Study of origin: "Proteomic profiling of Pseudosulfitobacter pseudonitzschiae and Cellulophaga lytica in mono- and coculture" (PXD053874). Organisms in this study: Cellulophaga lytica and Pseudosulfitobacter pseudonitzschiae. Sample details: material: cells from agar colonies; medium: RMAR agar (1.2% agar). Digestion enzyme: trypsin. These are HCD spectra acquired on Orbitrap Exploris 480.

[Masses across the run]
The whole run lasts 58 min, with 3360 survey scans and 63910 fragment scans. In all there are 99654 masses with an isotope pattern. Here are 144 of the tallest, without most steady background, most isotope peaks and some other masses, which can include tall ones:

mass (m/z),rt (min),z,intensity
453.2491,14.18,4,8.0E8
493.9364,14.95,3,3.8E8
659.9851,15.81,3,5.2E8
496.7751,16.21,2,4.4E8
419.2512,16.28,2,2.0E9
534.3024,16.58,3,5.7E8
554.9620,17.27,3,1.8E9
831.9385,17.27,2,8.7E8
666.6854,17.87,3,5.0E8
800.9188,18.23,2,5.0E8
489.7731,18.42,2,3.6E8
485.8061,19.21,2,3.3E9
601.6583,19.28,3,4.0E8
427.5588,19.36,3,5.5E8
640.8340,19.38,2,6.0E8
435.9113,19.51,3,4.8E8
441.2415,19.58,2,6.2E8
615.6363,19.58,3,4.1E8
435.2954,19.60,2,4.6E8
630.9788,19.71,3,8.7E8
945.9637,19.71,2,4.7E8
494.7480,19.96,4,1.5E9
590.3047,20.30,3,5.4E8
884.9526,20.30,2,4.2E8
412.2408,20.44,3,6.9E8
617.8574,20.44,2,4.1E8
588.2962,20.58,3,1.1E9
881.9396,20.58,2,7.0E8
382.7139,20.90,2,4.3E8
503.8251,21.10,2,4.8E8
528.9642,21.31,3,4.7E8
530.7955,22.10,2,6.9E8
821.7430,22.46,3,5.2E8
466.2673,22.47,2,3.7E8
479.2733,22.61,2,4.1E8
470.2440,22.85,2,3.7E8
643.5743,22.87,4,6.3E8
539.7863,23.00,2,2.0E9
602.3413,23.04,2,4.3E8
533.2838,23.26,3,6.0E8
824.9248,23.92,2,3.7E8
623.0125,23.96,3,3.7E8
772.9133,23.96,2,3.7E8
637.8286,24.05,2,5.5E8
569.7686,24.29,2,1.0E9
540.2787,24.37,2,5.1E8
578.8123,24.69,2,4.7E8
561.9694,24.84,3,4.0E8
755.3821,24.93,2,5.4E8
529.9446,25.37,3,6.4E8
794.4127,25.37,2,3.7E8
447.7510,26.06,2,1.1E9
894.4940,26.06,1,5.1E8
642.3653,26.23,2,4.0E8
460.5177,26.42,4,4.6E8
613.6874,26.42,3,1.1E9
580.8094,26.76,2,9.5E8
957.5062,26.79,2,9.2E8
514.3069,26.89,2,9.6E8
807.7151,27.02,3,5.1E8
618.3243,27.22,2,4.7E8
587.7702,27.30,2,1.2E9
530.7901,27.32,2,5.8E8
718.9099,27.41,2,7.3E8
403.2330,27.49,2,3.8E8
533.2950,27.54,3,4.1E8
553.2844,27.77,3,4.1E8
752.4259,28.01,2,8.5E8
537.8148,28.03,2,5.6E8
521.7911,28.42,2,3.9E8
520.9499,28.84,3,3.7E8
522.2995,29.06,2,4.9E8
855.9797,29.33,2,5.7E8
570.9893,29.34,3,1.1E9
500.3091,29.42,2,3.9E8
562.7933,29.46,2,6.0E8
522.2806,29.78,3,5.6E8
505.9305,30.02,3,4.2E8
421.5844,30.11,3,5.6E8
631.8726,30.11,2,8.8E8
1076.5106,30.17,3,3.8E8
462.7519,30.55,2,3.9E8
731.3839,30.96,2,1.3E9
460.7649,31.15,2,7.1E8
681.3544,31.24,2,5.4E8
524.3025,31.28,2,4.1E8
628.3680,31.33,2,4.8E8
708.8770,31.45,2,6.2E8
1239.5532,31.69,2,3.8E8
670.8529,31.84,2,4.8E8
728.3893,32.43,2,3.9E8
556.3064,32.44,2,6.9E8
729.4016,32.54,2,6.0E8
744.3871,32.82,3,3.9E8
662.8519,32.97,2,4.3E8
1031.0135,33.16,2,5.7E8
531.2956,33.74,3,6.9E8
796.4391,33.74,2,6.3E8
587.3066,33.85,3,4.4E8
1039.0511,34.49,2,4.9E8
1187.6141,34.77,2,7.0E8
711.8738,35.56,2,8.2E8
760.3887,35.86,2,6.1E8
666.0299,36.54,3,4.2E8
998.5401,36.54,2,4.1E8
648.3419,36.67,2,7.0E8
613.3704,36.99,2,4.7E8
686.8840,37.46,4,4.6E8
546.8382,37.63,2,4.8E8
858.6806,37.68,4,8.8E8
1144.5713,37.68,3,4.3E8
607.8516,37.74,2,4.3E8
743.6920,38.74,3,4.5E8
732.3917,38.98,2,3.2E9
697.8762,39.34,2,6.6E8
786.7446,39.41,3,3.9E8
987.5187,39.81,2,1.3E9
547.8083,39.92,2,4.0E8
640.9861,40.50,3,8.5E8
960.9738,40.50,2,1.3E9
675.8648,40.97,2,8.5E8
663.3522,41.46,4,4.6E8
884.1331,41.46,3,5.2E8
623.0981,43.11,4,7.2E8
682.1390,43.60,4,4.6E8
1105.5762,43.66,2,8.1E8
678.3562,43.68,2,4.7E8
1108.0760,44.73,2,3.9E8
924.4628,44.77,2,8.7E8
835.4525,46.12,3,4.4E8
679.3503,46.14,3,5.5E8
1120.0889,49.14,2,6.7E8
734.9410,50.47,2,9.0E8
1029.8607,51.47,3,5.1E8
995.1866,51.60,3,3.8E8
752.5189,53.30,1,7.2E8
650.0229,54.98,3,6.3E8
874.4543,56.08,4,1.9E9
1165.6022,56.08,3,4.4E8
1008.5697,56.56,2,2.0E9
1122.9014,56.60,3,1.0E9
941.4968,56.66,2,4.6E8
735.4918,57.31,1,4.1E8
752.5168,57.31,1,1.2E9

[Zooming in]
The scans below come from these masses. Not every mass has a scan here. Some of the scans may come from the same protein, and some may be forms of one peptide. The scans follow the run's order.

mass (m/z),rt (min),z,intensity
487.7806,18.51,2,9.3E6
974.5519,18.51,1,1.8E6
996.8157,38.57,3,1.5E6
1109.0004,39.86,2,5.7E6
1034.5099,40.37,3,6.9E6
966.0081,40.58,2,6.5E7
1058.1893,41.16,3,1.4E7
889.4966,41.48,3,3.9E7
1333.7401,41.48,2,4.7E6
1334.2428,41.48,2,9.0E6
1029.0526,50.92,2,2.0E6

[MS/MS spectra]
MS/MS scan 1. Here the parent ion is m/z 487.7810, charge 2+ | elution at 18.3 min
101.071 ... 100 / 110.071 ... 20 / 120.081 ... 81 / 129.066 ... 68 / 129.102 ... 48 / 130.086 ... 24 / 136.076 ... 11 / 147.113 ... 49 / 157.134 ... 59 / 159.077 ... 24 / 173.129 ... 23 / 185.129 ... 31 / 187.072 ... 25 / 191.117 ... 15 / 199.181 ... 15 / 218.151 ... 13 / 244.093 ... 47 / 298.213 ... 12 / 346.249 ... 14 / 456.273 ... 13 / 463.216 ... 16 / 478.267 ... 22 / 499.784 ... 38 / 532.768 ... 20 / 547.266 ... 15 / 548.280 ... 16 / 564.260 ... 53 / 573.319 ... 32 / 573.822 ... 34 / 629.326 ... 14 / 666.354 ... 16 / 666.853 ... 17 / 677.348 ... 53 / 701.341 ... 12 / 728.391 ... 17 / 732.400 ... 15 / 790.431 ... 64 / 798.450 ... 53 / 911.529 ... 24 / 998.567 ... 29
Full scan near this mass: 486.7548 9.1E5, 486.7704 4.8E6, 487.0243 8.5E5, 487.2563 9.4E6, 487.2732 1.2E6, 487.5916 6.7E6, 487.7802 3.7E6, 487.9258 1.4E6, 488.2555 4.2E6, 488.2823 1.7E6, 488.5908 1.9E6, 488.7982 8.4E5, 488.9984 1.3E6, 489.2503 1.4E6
Interpreted peaks: 147.113 (y1+ +K), 463.216 (y5+), 564.260 (y6+ +T), 677.348 (y7+ +L), 790.431 (y8+ +I), 185.129 (b2+ +AI), 298.213 (b3+ +I), 129.102 (y1-H2O+), 130.086 (y1-NH3+), 157.134 (a2+)
Call: AIILTGSGDK
Probability: 99%
Other candidates: none close
Likely also present: GADAFSLSEHVAKK (3+), giving 129.066 (b2+), 244.093 (b3+), 798.450 (y7+), 911.529 (y8+), 998.567 (y9+)

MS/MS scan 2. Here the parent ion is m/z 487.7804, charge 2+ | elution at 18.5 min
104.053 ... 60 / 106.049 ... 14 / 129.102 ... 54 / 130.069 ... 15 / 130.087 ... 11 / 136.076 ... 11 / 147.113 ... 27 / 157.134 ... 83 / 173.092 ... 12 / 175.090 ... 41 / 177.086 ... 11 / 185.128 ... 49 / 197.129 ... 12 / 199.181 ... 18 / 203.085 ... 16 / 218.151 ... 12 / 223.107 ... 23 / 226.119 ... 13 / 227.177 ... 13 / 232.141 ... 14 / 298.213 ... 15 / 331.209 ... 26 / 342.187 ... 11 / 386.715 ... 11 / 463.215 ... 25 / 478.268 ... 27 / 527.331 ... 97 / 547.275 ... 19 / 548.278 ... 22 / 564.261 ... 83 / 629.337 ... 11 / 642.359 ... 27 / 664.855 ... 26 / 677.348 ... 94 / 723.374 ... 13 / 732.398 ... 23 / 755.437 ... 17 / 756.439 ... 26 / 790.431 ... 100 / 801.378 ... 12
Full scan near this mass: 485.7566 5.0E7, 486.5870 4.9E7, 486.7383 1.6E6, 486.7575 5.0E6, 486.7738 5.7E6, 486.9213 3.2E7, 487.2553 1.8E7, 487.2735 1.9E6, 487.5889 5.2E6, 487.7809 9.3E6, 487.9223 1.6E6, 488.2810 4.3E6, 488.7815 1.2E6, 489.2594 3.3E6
The same precursor as scan 1 and at about the same time. Recurring here: that scan's b2+, b3+, y1+, y5+, y6+, y7+ and y8+.
Interpreted peaks: 147.113 (y1+ +K), 463.215 (y5+), 564.261 (y6+ +T), 677.348 (y7+ +L), 790.431 (y8+ +I), 185.128 (b2+ +AI), 298.213 (b3+ +I), 129.102 (y1-H2O+), 130.087 (y1-NH3+), 223.107 (y5-H2O++), 386.715 (y8-H2O++), 157.134 (a2+), 199.181 (int. II-CO), 227.177 (int. II)
Call: AIILTGSGDK
Probability: 99%
Other candidates: none close
Likely also present: MAEENKLDPVVGR (3+), giving 203.085 (b2+), 232.141 (y2+), 331.209 (y3+), 527.331 (y5+), 642.359 (y6+), 755.437 (y7+)

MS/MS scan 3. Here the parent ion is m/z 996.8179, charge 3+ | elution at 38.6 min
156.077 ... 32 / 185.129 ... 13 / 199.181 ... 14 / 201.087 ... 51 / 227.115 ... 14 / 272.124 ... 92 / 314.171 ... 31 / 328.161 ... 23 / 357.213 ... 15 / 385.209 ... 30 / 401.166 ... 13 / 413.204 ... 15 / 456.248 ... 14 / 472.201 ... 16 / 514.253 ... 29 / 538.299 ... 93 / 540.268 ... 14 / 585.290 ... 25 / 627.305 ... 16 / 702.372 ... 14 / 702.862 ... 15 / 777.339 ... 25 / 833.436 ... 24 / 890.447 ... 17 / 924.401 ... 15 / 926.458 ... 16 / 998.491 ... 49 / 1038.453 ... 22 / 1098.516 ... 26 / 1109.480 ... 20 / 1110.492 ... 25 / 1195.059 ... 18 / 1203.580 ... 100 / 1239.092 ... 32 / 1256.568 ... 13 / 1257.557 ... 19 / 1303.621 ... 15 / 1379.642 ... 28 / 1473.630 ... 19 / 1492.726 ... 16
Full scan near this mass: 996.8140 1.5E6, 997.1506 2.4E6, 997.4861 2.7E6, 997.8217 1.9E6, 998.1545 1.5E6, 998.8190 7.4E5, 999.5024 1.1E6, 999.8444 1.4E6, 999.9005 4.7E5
Interpreted peaks: 777.339 (y7+), 924.401 (y8+ +F), 1038.453 (y9+ +N), 1109.480 (y10+ +A), 1256.568 (y11+ +F), 702.372 (b15++), 272.124 (y5-H2O++), 199.181 (a2+), 1110.492 (y10+ 13C)
Call: ILTGSGDKAFVAGADISEFANFSEEEGAR
Probability: 60%
Other candidates: none close

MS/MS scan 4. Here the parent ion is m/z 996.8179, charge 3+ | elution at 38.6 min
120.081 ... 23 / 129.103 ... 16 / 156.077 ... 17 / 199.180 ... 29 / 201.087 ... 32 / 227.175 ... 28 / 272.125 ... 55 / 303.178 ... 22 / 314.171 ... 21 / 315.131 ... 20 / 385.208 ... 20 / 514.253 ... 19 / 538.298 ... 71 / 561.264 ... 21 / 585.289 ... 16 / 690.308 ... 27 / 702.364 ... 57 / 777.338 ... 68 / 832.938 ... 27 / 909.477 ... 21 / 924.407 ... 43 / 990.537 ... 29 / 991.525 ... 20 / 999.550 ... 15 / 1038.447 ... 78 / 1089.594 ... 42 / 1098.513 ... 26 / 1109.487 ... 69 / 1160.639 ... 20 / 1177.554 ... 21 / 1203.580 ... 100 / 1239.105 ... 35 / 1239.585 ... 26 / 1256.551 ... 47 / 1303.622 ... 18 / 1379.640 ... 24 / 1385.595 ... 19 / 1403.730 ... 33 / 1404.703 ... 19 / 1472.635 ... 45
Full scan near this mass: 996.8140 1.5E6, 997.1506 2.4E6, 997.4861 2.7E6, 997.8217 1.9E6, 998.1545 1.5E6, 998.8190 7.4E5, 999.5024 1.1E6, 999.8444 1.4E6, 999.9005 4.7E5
Interpreted peaks: 303.178 (y3+ +GAR), 561.264 (y5+ +EE), 690.308 (y6+ +E), 777.338 (y7+ +S), 924.407 (y8+ +F), 1038.447 (y9+ +N), 1109.487 (y10+ +A), 1256.551 (y11+ +F), 1385.595 (y12+ +E), 1472.635 (y13+ +S), 227.175 (b2+ +IL), 990.537 (b10+), 1089.594 (b11+ +V), 1160.639 (b12+ +A), 1403.730 (b15+ +GAD), 702.364 (b15++), 199.180 (a2+), 315.131 (int. AGAD), 120.081 (immonium F)
Call: ILTGSGDKAFVAGADISEFANFSEEEGAR
Probability: 99%
Other candidates: none close

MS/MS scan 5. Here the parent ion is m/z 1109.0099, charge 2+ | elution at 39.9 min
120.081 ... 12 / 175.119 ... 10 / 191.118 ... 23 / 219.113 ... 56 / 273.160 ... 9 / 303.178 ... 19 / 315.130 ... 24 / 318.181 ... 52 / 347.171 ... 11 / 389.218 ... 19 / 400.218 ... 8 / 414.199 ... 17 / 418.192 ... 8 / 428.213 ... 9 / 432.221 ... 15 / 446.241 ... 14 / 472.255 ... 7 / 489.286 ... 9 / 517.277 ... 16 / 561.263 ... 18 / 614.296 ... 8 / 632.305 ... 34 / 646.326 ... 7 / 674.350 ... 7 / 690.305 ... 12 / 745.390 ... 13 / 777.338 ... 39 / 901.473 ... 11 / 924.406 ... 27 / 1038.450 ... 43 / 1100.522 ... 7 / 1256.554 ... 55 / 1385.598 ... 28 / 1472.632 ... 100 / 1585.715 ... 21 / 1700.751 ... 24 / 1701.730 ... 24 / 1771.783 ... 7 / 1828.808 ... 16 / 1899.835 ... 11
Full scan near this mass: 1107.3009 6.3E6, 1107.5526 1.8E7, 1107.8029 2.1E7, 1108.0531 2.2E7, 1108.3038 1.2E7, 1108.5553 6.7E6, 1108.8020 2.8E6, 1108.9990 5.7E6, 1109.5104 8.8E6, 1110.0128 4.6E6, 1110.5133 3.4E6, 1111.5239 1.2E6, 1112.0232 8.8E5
Compared with scan 4, the neutral mass is about 771.43 Da lighter. The peaks in common include that scan's y5+, y6+, y7+, y8+, y9+, y11+, y12+ and y13+. Shifted by that mass: scan 4's b10+ to 219.113 (b2+ here), b12+ to 389.218 (b4+ here), b15+ to 632.305 (b7+ here).
Interpreted peaks: 175.119 (y1+ +R), 303.178 (y3+ +GA), 432.221 (y4+ +E), 561.263 (y5+ +E), 690.305 (y6+ +E), 777.338 (y7+ +S), 924.406 (y8+ +F), 1038.450 (y9+ +N), 1256.554 (y11+ +FA), 1385.598 (y12+ +E), 1472.632 (y13+ +S), 1585.715 (y14+ +I), 1700.751 (y15+ +D), 1771.783 (y16+ +A), 1828.808 (y17+ +G), 1899.835 (y18+ +A), 219.113 (b2+ +AF), 318.181 (b3+ +V), 389.218 (b4+ +A), 446.241 (b5+ +G), 517.277 (b6+ +A), 632.305 (b7+ +D), 745.390 (b8+ +I), 614.296 (b7-H2O+), 191.118 (a2+), 489.286 (a6+), 315.130 (int. AGAD), 120.081 (immonium F)
Call: AFVAGADISEFANFSEEEGAR
Probability: 99%
Other candidates: none close

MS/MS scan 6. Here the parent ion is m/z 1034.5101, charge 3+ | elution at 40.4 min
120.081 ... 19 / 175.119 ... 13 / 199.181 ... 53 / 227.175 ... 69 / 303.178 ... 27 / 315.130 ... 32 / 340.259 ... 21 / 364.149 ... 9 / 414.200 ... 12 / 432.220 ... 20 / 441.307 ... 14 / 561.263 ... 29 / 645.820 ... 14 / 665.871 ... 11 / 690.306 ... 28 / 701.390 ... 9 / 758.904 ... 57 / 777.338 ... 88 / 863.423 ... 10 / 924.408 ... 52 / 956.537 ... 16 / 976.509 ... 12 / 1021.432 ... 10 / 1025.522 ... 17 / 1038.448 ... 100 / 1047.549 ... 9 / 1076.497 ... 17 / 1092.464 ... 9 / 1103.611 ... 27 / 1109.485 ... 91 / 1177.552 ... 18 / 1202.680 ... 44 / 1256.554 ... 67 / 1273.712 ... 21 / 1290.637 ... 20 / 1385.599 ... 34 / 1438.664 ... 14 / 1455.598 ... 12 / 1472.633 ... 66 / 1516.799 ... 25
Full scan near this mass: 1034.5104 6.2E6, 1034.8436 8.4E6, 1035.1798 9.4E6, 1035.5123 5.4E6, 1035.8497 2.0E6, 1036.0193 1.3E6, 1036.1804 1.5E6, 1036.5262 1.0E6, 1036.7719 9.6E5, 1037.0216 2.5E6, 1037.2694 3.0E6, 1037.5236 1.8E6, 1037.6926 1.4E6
Against scan 4, the neutral mass is about 113.08 Da heavier. Recurring here: that scan's y6+, y7+, y8+, y9+, y10+, y11+, y12+ and y13+. Moved by the same mass, divided by the ion's charge: that scan's b10+ to 1103.611 (b11+ here), b11+ to 1202.680 (b12+ here), b12+ to 1273.712 (b13+ here), b15+ to 1516.799 (b16+ here), b15++ to 758.904 (b16++ here).
Interpreted peaks: 175.119 (y1+ +R), 303.178 (y3+ +GA), 432.220 (y4+ +E), 561.263 (y5+ +E), 690.306 (y6+ +E), 777.338 (y7+ +S), 924.408 (y8+ +F), 1038.448 (y9+ +N), 1109.485 (y10+ +A), 1256.554 (y11+ +F), 1385.599 (y12+ +E), 1472.633 (y13+ +S), 227.175 (b2+ +II), 340.259 (b3+ +L), 441.307 (b4+ +T), 956.537 (b10+), 1103.611 (b11+ +F), 1202.680 (b12+ +V), 1273.712 (b13+ +A), 665.871 (b14++ +G), 701.390 (b15++ +A), 1516.799 (b16+ +D), 758.904 (b16++), 1092.464 (y10-NH3+), 1455.598 (y13-NH3+), 199.181 (a2+), 315.130 (int. AGAD), 364.149 (int. SEF), 120.081 (immonium F)
Call: IILTGSGDKAFVAGADISEFANFSEEEGAR
Probability: 99%
Other candidates: none close

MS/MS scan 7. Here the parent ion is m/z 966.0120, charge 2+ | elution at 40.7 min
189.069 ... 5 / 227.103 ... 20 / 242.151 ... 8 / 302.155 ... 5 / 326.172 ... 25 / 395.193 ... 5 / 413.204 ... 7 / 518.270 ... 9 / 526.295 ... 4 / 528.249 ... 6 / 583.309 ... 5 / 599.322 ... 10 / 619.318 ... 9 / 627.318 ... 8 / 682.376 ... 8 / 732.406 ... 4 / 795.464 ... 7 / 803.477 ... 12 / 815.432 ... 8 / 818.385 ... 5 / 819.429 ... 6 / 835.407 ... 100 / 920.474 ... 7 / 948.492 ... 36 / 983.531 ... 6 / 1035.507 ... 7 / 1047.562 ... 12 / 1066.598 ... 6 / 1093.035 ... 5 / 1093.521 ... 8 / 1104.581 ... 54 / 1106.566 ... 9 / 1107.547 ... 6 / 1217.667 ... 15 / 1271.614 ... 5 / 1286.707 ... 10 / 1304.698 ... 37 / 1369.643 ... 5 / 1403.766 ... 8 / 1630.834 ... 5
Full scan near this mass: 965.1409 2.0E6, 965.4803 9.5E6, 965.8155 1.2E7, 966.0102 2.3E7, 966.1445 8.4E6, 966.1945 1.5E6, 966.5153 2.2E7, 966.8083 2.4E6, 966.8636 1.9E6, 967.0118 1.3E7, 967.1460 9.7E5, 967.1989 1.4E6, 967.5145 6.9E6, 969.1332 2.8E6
Interpreted peaks: 518.270 (y5+), 835.407 (y8+ +PGY), 948.492 (y9+ +I), 1047.562 (y10+ +V), 1104.581 (y11+ +G), 1217.667 (y12+ +L), 1304.698 (y13+ +S), 1403.766 (y14+ +V), 815.432 (y16++ +PE), 189.069 (b2+ +MG), 302.155 (b3+ +L), 528.249 (b5+ +PE), 627.318 (b6+ +V), 983.531 (b10+), 818.385 (y8-NH3+), 599.322 (a6+), 227.103 (int. PE), 326.172 (int. PEV), 413.204 (int. PEVS), 583.309 (int. PEVSLG)
Call: MGLPEVSLGVIPGYGGTQR
Probability: 99%
Other candidates: none close

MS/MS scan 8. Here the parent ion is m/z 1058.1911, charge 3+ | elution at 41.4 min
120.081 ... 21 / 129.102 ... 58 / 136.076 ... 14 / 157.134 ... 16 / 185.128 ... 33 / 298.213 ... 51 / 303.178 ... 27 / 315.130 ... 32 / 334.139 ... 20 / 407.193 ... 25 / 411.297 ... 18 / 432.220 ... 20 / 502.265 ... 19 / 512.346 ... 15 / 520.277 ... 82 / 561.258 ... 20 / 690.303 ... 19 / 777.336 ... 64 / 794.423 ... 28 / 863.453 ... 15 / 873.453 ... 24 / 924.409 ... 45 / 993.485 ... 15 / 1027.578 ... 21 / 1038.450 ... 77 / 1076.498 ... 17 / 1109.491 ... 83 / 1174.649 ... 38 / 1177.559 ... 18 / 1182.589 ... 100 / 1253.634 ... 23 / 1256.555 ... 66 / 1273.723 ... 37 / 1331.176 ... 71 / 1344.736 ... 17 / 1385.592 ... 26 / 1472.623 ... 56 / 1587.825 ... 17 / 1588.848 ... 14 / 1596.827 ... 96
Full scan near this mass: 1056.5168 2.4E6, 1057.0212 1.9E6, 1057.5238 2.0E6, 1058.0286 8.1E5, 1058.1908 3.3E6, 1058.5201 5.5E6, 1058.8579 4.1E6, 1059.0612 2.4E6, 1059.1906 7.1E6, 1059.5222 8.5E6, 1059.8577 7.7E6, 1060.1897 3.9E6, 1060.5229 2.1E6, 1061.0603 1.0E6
Against scan 6, the neutral mass is about 71.04 Da heavier. Recurring here: that scan's y6+, y7+, y8+, y9+, y10+, y11+, y12+ and y13+. Shifted by that mass: scan 6's b2+ to 298.213 (b3+ here), b3+ to 411.297 (b4+ here), b4+ to 512.346 (b5+ here), b10+ to 1027.578 (b11+ here), b11+ to 1174.649 (b12+ here).
Interpreted peaks: 303.178 (y3+ +GAR), 432.220 (y4+ +E), 561.258 (y5+ +E), 690.303 (y6+ +E), 777.336 (y7+ +S), 924.409 (y8+ +F), 1038.450 (y9+ +N), 1109.491 (y10+ +A), 1256.555 (y11+ +F), 1385.592 (y12+ +E), 1472.623 (y13+ +S), 185.128 (b2+ +AI), 298.213 (b3+ +I), 411.297 (b4+ +L), 512.346 (b5+ +T), 1027.578 (b11+), 1174.649 (b12+ +F), 1273.723 (b13+ +V), 1344.736 (b14+ +A), 1587.825 (b17+ +GAD), 794.423 (b17++), 157.134 (a2+), 315.130 (int. AGAD), 120.081 (immonium F)
Call: AIILTGSGDKAFVAGADISEFANFSEEEGAR
Probability: 99%
Other candidates: none close
Likely also present: DYKIPFVFITGNSDASTIK (2+), giving 407.193 (b3+), 520.277 (b4+), 993.485 (y10+), 1253.634 (y12+), 1596.827 (y15+)

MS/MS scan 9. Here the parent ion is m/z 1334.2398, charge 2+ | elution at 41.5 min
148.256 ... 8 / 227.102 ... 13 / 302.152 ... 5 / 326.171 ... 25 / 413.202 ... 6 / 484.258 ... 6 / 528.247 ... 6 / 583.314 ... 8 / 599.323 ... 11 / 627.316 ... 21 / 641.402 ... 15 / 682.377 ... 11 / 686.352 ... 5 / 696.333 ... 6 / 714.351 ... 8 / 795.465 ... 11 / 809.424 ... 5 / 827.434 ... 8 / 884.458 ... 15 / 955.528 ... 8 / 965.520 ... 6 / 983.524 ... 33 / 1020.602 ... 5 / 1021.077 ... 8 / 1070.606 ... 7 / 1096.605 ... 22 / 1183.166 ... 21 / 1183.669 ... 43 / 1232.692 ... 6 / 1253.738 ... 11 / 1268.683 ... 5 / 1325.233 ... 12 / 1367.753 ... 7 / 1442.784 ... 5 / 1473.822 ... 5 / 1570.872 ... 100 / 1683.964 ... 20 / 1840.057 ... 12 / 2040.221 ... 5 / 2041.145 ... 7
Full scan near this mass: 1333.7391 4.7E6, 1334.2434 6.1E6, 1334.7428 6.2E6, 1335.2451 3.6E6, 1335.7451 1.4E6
Interpreted peaks: 641.402 (y6+), 1253.738 (y12+), 1473.822 (y14+ +GY), 1570.872 (y15+ +P), 1683.964 (y16+ +I), 1840.057 (y18+ +GV), 1020.602 (y20++ +SL), 1183.166 (y23++ +PEV), 302.152 (b3+ +MGL), 528.247 (b5+ +PE), 627.316 (b6+ +V), 714.351 (b7+ +S), 827.434 (b8+ +L), 884.458 (b9+ +G), 983.524 (b10+ +V), 1096.605 (b11+ +I), 696.333 (b7-H2O+), 809.424 (b8-H2O+), 965.520 (b10-H2O+), 1232.692 (b13-H2O+), 599.323 (a6+), 686.352 (a7+), 955.528 (a10+), 1325.233 (parent-NH3++), 227.102 (int. PE), 326.171 (int. PEV), 413.202 (int. PEVS), 583.314 (int. PEVSLG), 1183.669 (y23++ 13C)
Call: MGLPEVSLGVIPGYGGTQRLPQLVGK isolated at M+1
Probability: 90%
Other candidates: none close

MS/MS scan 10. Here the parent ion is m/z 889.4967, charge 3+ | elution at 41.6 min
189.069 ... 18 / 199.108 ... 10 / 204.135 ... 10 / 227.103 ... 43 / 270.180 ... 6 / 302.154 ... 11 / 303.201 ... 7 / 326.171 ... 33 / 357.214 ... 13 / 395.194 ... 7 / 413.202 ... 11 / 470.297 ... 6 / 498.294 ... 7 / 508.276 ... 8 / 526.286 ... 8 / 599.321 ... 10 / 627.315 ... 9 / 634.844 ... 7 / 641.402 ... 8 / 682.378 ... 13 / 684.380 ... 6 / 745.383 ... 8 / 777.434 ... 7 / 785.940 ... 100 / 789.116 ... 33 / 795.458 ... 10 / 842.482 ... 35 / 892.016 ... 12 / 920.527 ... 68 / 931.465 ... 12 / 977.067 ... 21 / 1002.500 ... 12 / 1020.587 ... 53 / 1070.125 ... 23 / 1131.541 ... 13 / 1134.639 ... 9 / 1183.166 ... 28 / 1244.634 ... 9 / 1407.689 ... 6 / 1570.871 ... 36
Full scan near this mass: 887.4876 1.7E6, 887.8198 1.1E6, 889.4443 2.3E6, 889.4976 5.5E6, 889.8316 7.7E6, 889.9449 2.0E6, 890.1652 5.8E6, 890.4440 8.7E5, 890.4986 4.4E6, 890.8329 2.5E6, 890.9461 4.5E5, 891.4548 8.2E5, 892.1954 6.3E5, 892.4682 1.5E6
Against scan 7, this peptide measures about 735.46 Da heavier. Recurring here: scan 7's b2+, b3+ and b6+. Shifted by that mass, divided by the ion's charge: that scan's y8+ to 1570.871 (y15+ here), y16++ to 1183.166 (y23++ here).
Interpreted peaks: 204.135 (y2+ +GK), 303.201 (y3+ +V), 641.402 (y6+ +PQL), 1570.871 (y15+), 785.940 (y15++), 842.482 (y16++ +I), 892.016 (y17++ +V), 920.527 (y18++ +G), 977.067 (y19++ +L), 1020.587 (y20++ +S), 1070.125 (y21++ +V), 1134.639 (y22++ +E), 1183.166 (y23++ +P), 789.116 (y23+++), 189.069 (b2+ +MG), 302.154 (b3+ +L), 627.315 (b6+ +PEV), 599.321 (a6+), 199.108 (int. PE-CO), 227.103 (int. PE), 270.180 (int. LGV), 326.171 (int. PEV), 357.214 (int. VSLG), 413.202 (int. PEVS), 526.286 (int. PEVSL)
Call: MGLPEVSLGVIPGYGGTQRLPQLVGK
Probability: 99%
Other candidates: none close
Likely also present: AVAEYLEAWDVNREI (2+), giving 745.383 (y6+), 931.465 (y7+), 1002.500 (y8+), 1131.541 (y9+), 1244.634 (y10+), 1407.689 (y11+)

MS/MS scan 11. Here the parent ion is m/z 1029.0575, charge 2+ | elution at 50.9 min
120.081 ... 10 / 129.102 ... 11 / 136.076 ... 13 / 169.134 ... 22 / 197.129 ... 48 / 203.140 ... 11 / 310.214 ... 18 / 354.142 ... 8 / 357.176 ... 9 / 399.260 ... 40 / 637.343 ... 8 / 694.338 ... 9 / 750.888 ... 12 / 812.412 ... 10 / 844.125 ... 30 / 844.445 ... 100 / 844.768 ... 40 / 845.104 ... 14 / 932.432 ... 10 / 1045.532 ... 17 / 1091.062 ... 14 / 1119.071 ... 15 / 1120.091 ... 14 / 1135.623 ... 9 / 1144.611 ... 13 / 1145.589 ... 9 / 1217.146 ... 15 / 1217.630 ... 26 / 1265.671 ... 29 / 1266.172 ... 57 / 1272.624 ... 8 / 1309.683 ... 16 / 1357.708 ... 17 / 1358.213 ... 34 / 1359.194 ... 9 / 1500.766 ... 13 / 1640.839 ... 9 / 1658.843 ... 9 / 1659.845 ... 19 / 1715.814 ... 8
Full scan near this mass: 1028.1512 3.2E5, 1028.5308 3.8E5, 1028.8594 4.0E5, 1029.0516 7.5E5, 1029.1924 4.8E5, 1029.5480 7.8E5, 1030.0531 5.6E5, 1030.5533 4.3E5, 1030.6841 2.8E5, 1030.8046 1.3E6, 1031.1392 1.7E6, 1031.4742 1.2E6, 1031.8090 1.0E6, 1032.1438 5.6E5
Interpreted peaks: 203.140 (y2+ +IA), 399.260 (y4+ +PV), 1045.532 (b9+), 1144.611 (b10+ +V), 694.338 (b12++ +EN), 1500.766 (b13+ +L), 750.888 (b13++), 1658.843 (b15+ +GT), 1640.839 (b15-H2O+), 120.081 (immonium F)
Call: KGQDELFNLVENLGTPVIA
Probability: 90%
Other candidates: none close

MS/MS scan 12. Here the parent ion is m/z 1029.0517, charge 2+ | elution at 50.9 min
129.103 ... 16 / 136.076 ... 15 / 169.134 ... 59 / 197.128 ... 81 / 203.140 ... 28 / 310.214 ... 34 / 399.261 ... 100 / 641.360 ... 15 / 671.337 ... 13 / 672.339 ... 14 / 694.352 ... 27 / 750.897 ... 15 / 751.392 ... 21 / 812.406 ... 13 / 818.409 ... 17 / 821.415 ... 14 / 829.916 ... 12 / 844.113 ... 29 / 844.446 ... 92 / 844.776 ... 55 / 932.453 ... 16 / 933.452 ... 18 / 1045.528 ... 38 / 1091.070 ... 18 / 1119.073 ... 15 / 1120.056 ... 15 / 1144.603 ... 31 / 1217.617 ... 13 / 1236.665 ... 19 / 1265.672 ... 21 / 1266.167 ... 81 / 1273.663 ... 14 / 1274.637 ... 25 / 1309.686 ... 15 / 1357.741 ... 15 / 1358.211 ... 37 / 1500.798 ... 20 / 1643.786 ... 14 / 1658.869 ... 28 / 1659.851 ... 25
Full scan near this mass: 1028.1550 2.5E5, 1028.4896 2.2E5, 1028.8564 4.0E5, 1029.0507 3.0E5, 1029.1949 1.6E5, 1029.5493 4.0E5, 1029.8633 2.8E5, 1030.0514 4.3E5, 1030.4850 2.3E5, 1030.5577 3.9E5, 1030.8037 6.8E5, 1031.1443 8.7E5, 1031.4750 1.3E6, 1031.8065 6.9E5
Same precursor as scan 11 and at about the same time. Recurring here: scan 11's b9+, b10+, b12++, b13+, b13++, b15+, y2+ and y4+.
Interpreted peaks: 203.140 (y2+ +IA), 399.261 (y4+ +PV), 671.337 (b6+), 818.409 (b7+ +F), 932.453 (b8+ +N), 1045.528 (b9+ +L), 1144.603 (b10+ +V), 1273.663 (b11+ +E), 694.352 (b12++ +N), 1500.798 (b13+ +L), 750.897 (b13++), 1658.869 (b15+ +GT), 829.916 (b15++), 821.415 (b15-NH3++), 310.214 (int. PVI), 751.392 (b13++ 13C), 933.452 (b8+ 13C)
Call: KGQDELFNLVENLGTPVIA
Probability: 99%
Other candidates: none close

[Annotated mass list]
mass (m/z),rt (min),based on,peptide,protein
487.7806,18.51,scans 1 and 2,AIILTGSGDK,Enoyl-CoA hydratase (F0RAA4)
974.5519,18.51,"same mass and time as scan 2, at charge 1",AIILTGSGDK,Enoyl-CoA hydratase (F0RAA4)
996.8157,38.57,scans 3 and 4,ILTGSGDKAFVAGADISEFANFSEEEGAR,Enoyl-CoA hydratase (F0RAA4)
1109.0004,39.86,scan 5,AFVAGADISEFANFSEEEGAR,Enoyl-CoA hydratase (F0RAA4)
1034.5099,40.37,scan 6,IILTGSGDKAFVAGADISEFANFSEEEGAR,Enoyl-CoA hydratase (F0RAA4)
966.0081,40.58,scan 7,MGLPEVSLGVIPGYGGTQR,Enoyl-CoA hydratase (F0RAA4)
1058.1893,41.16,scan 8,AIILTGSGDKAFVAGADISEFANFSEEEGAR,Enoyl-CoA hydratase (F0RAA4)
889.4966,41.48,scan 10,MGLPEVSLGVIPGYGGTQRLPQLVGK,Enoyl-CoA hydratase (F0RAA4)
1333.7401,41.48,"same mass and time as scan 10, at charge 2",MGLPEVSLGVIPGYGGTQRLPQLVGK,Enoyl-CoA hydratase (F0RAA4)
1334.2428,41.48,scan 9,MGLPEVSLGVIPGYGGTQRLPQLVGK isolated at M+1,Enoyl-CoA hydratase (F0RAA4)
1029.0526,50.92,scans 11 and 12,KGQDELFNLVENLGTPVIA,Enoyl-CoA hydratase (F0RAA4)

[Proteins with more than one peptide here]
- Scans 1, 2, 4, 5, 6, 7, 8, 9, 10, 11 and 12: 8 peptides of Enoyl-CoA hydratase (Celly_1624, F0RAA4). These scans cover residues 51-81, 85-103 and 131-156 of its 258 residues. Scan 3 may belong here too.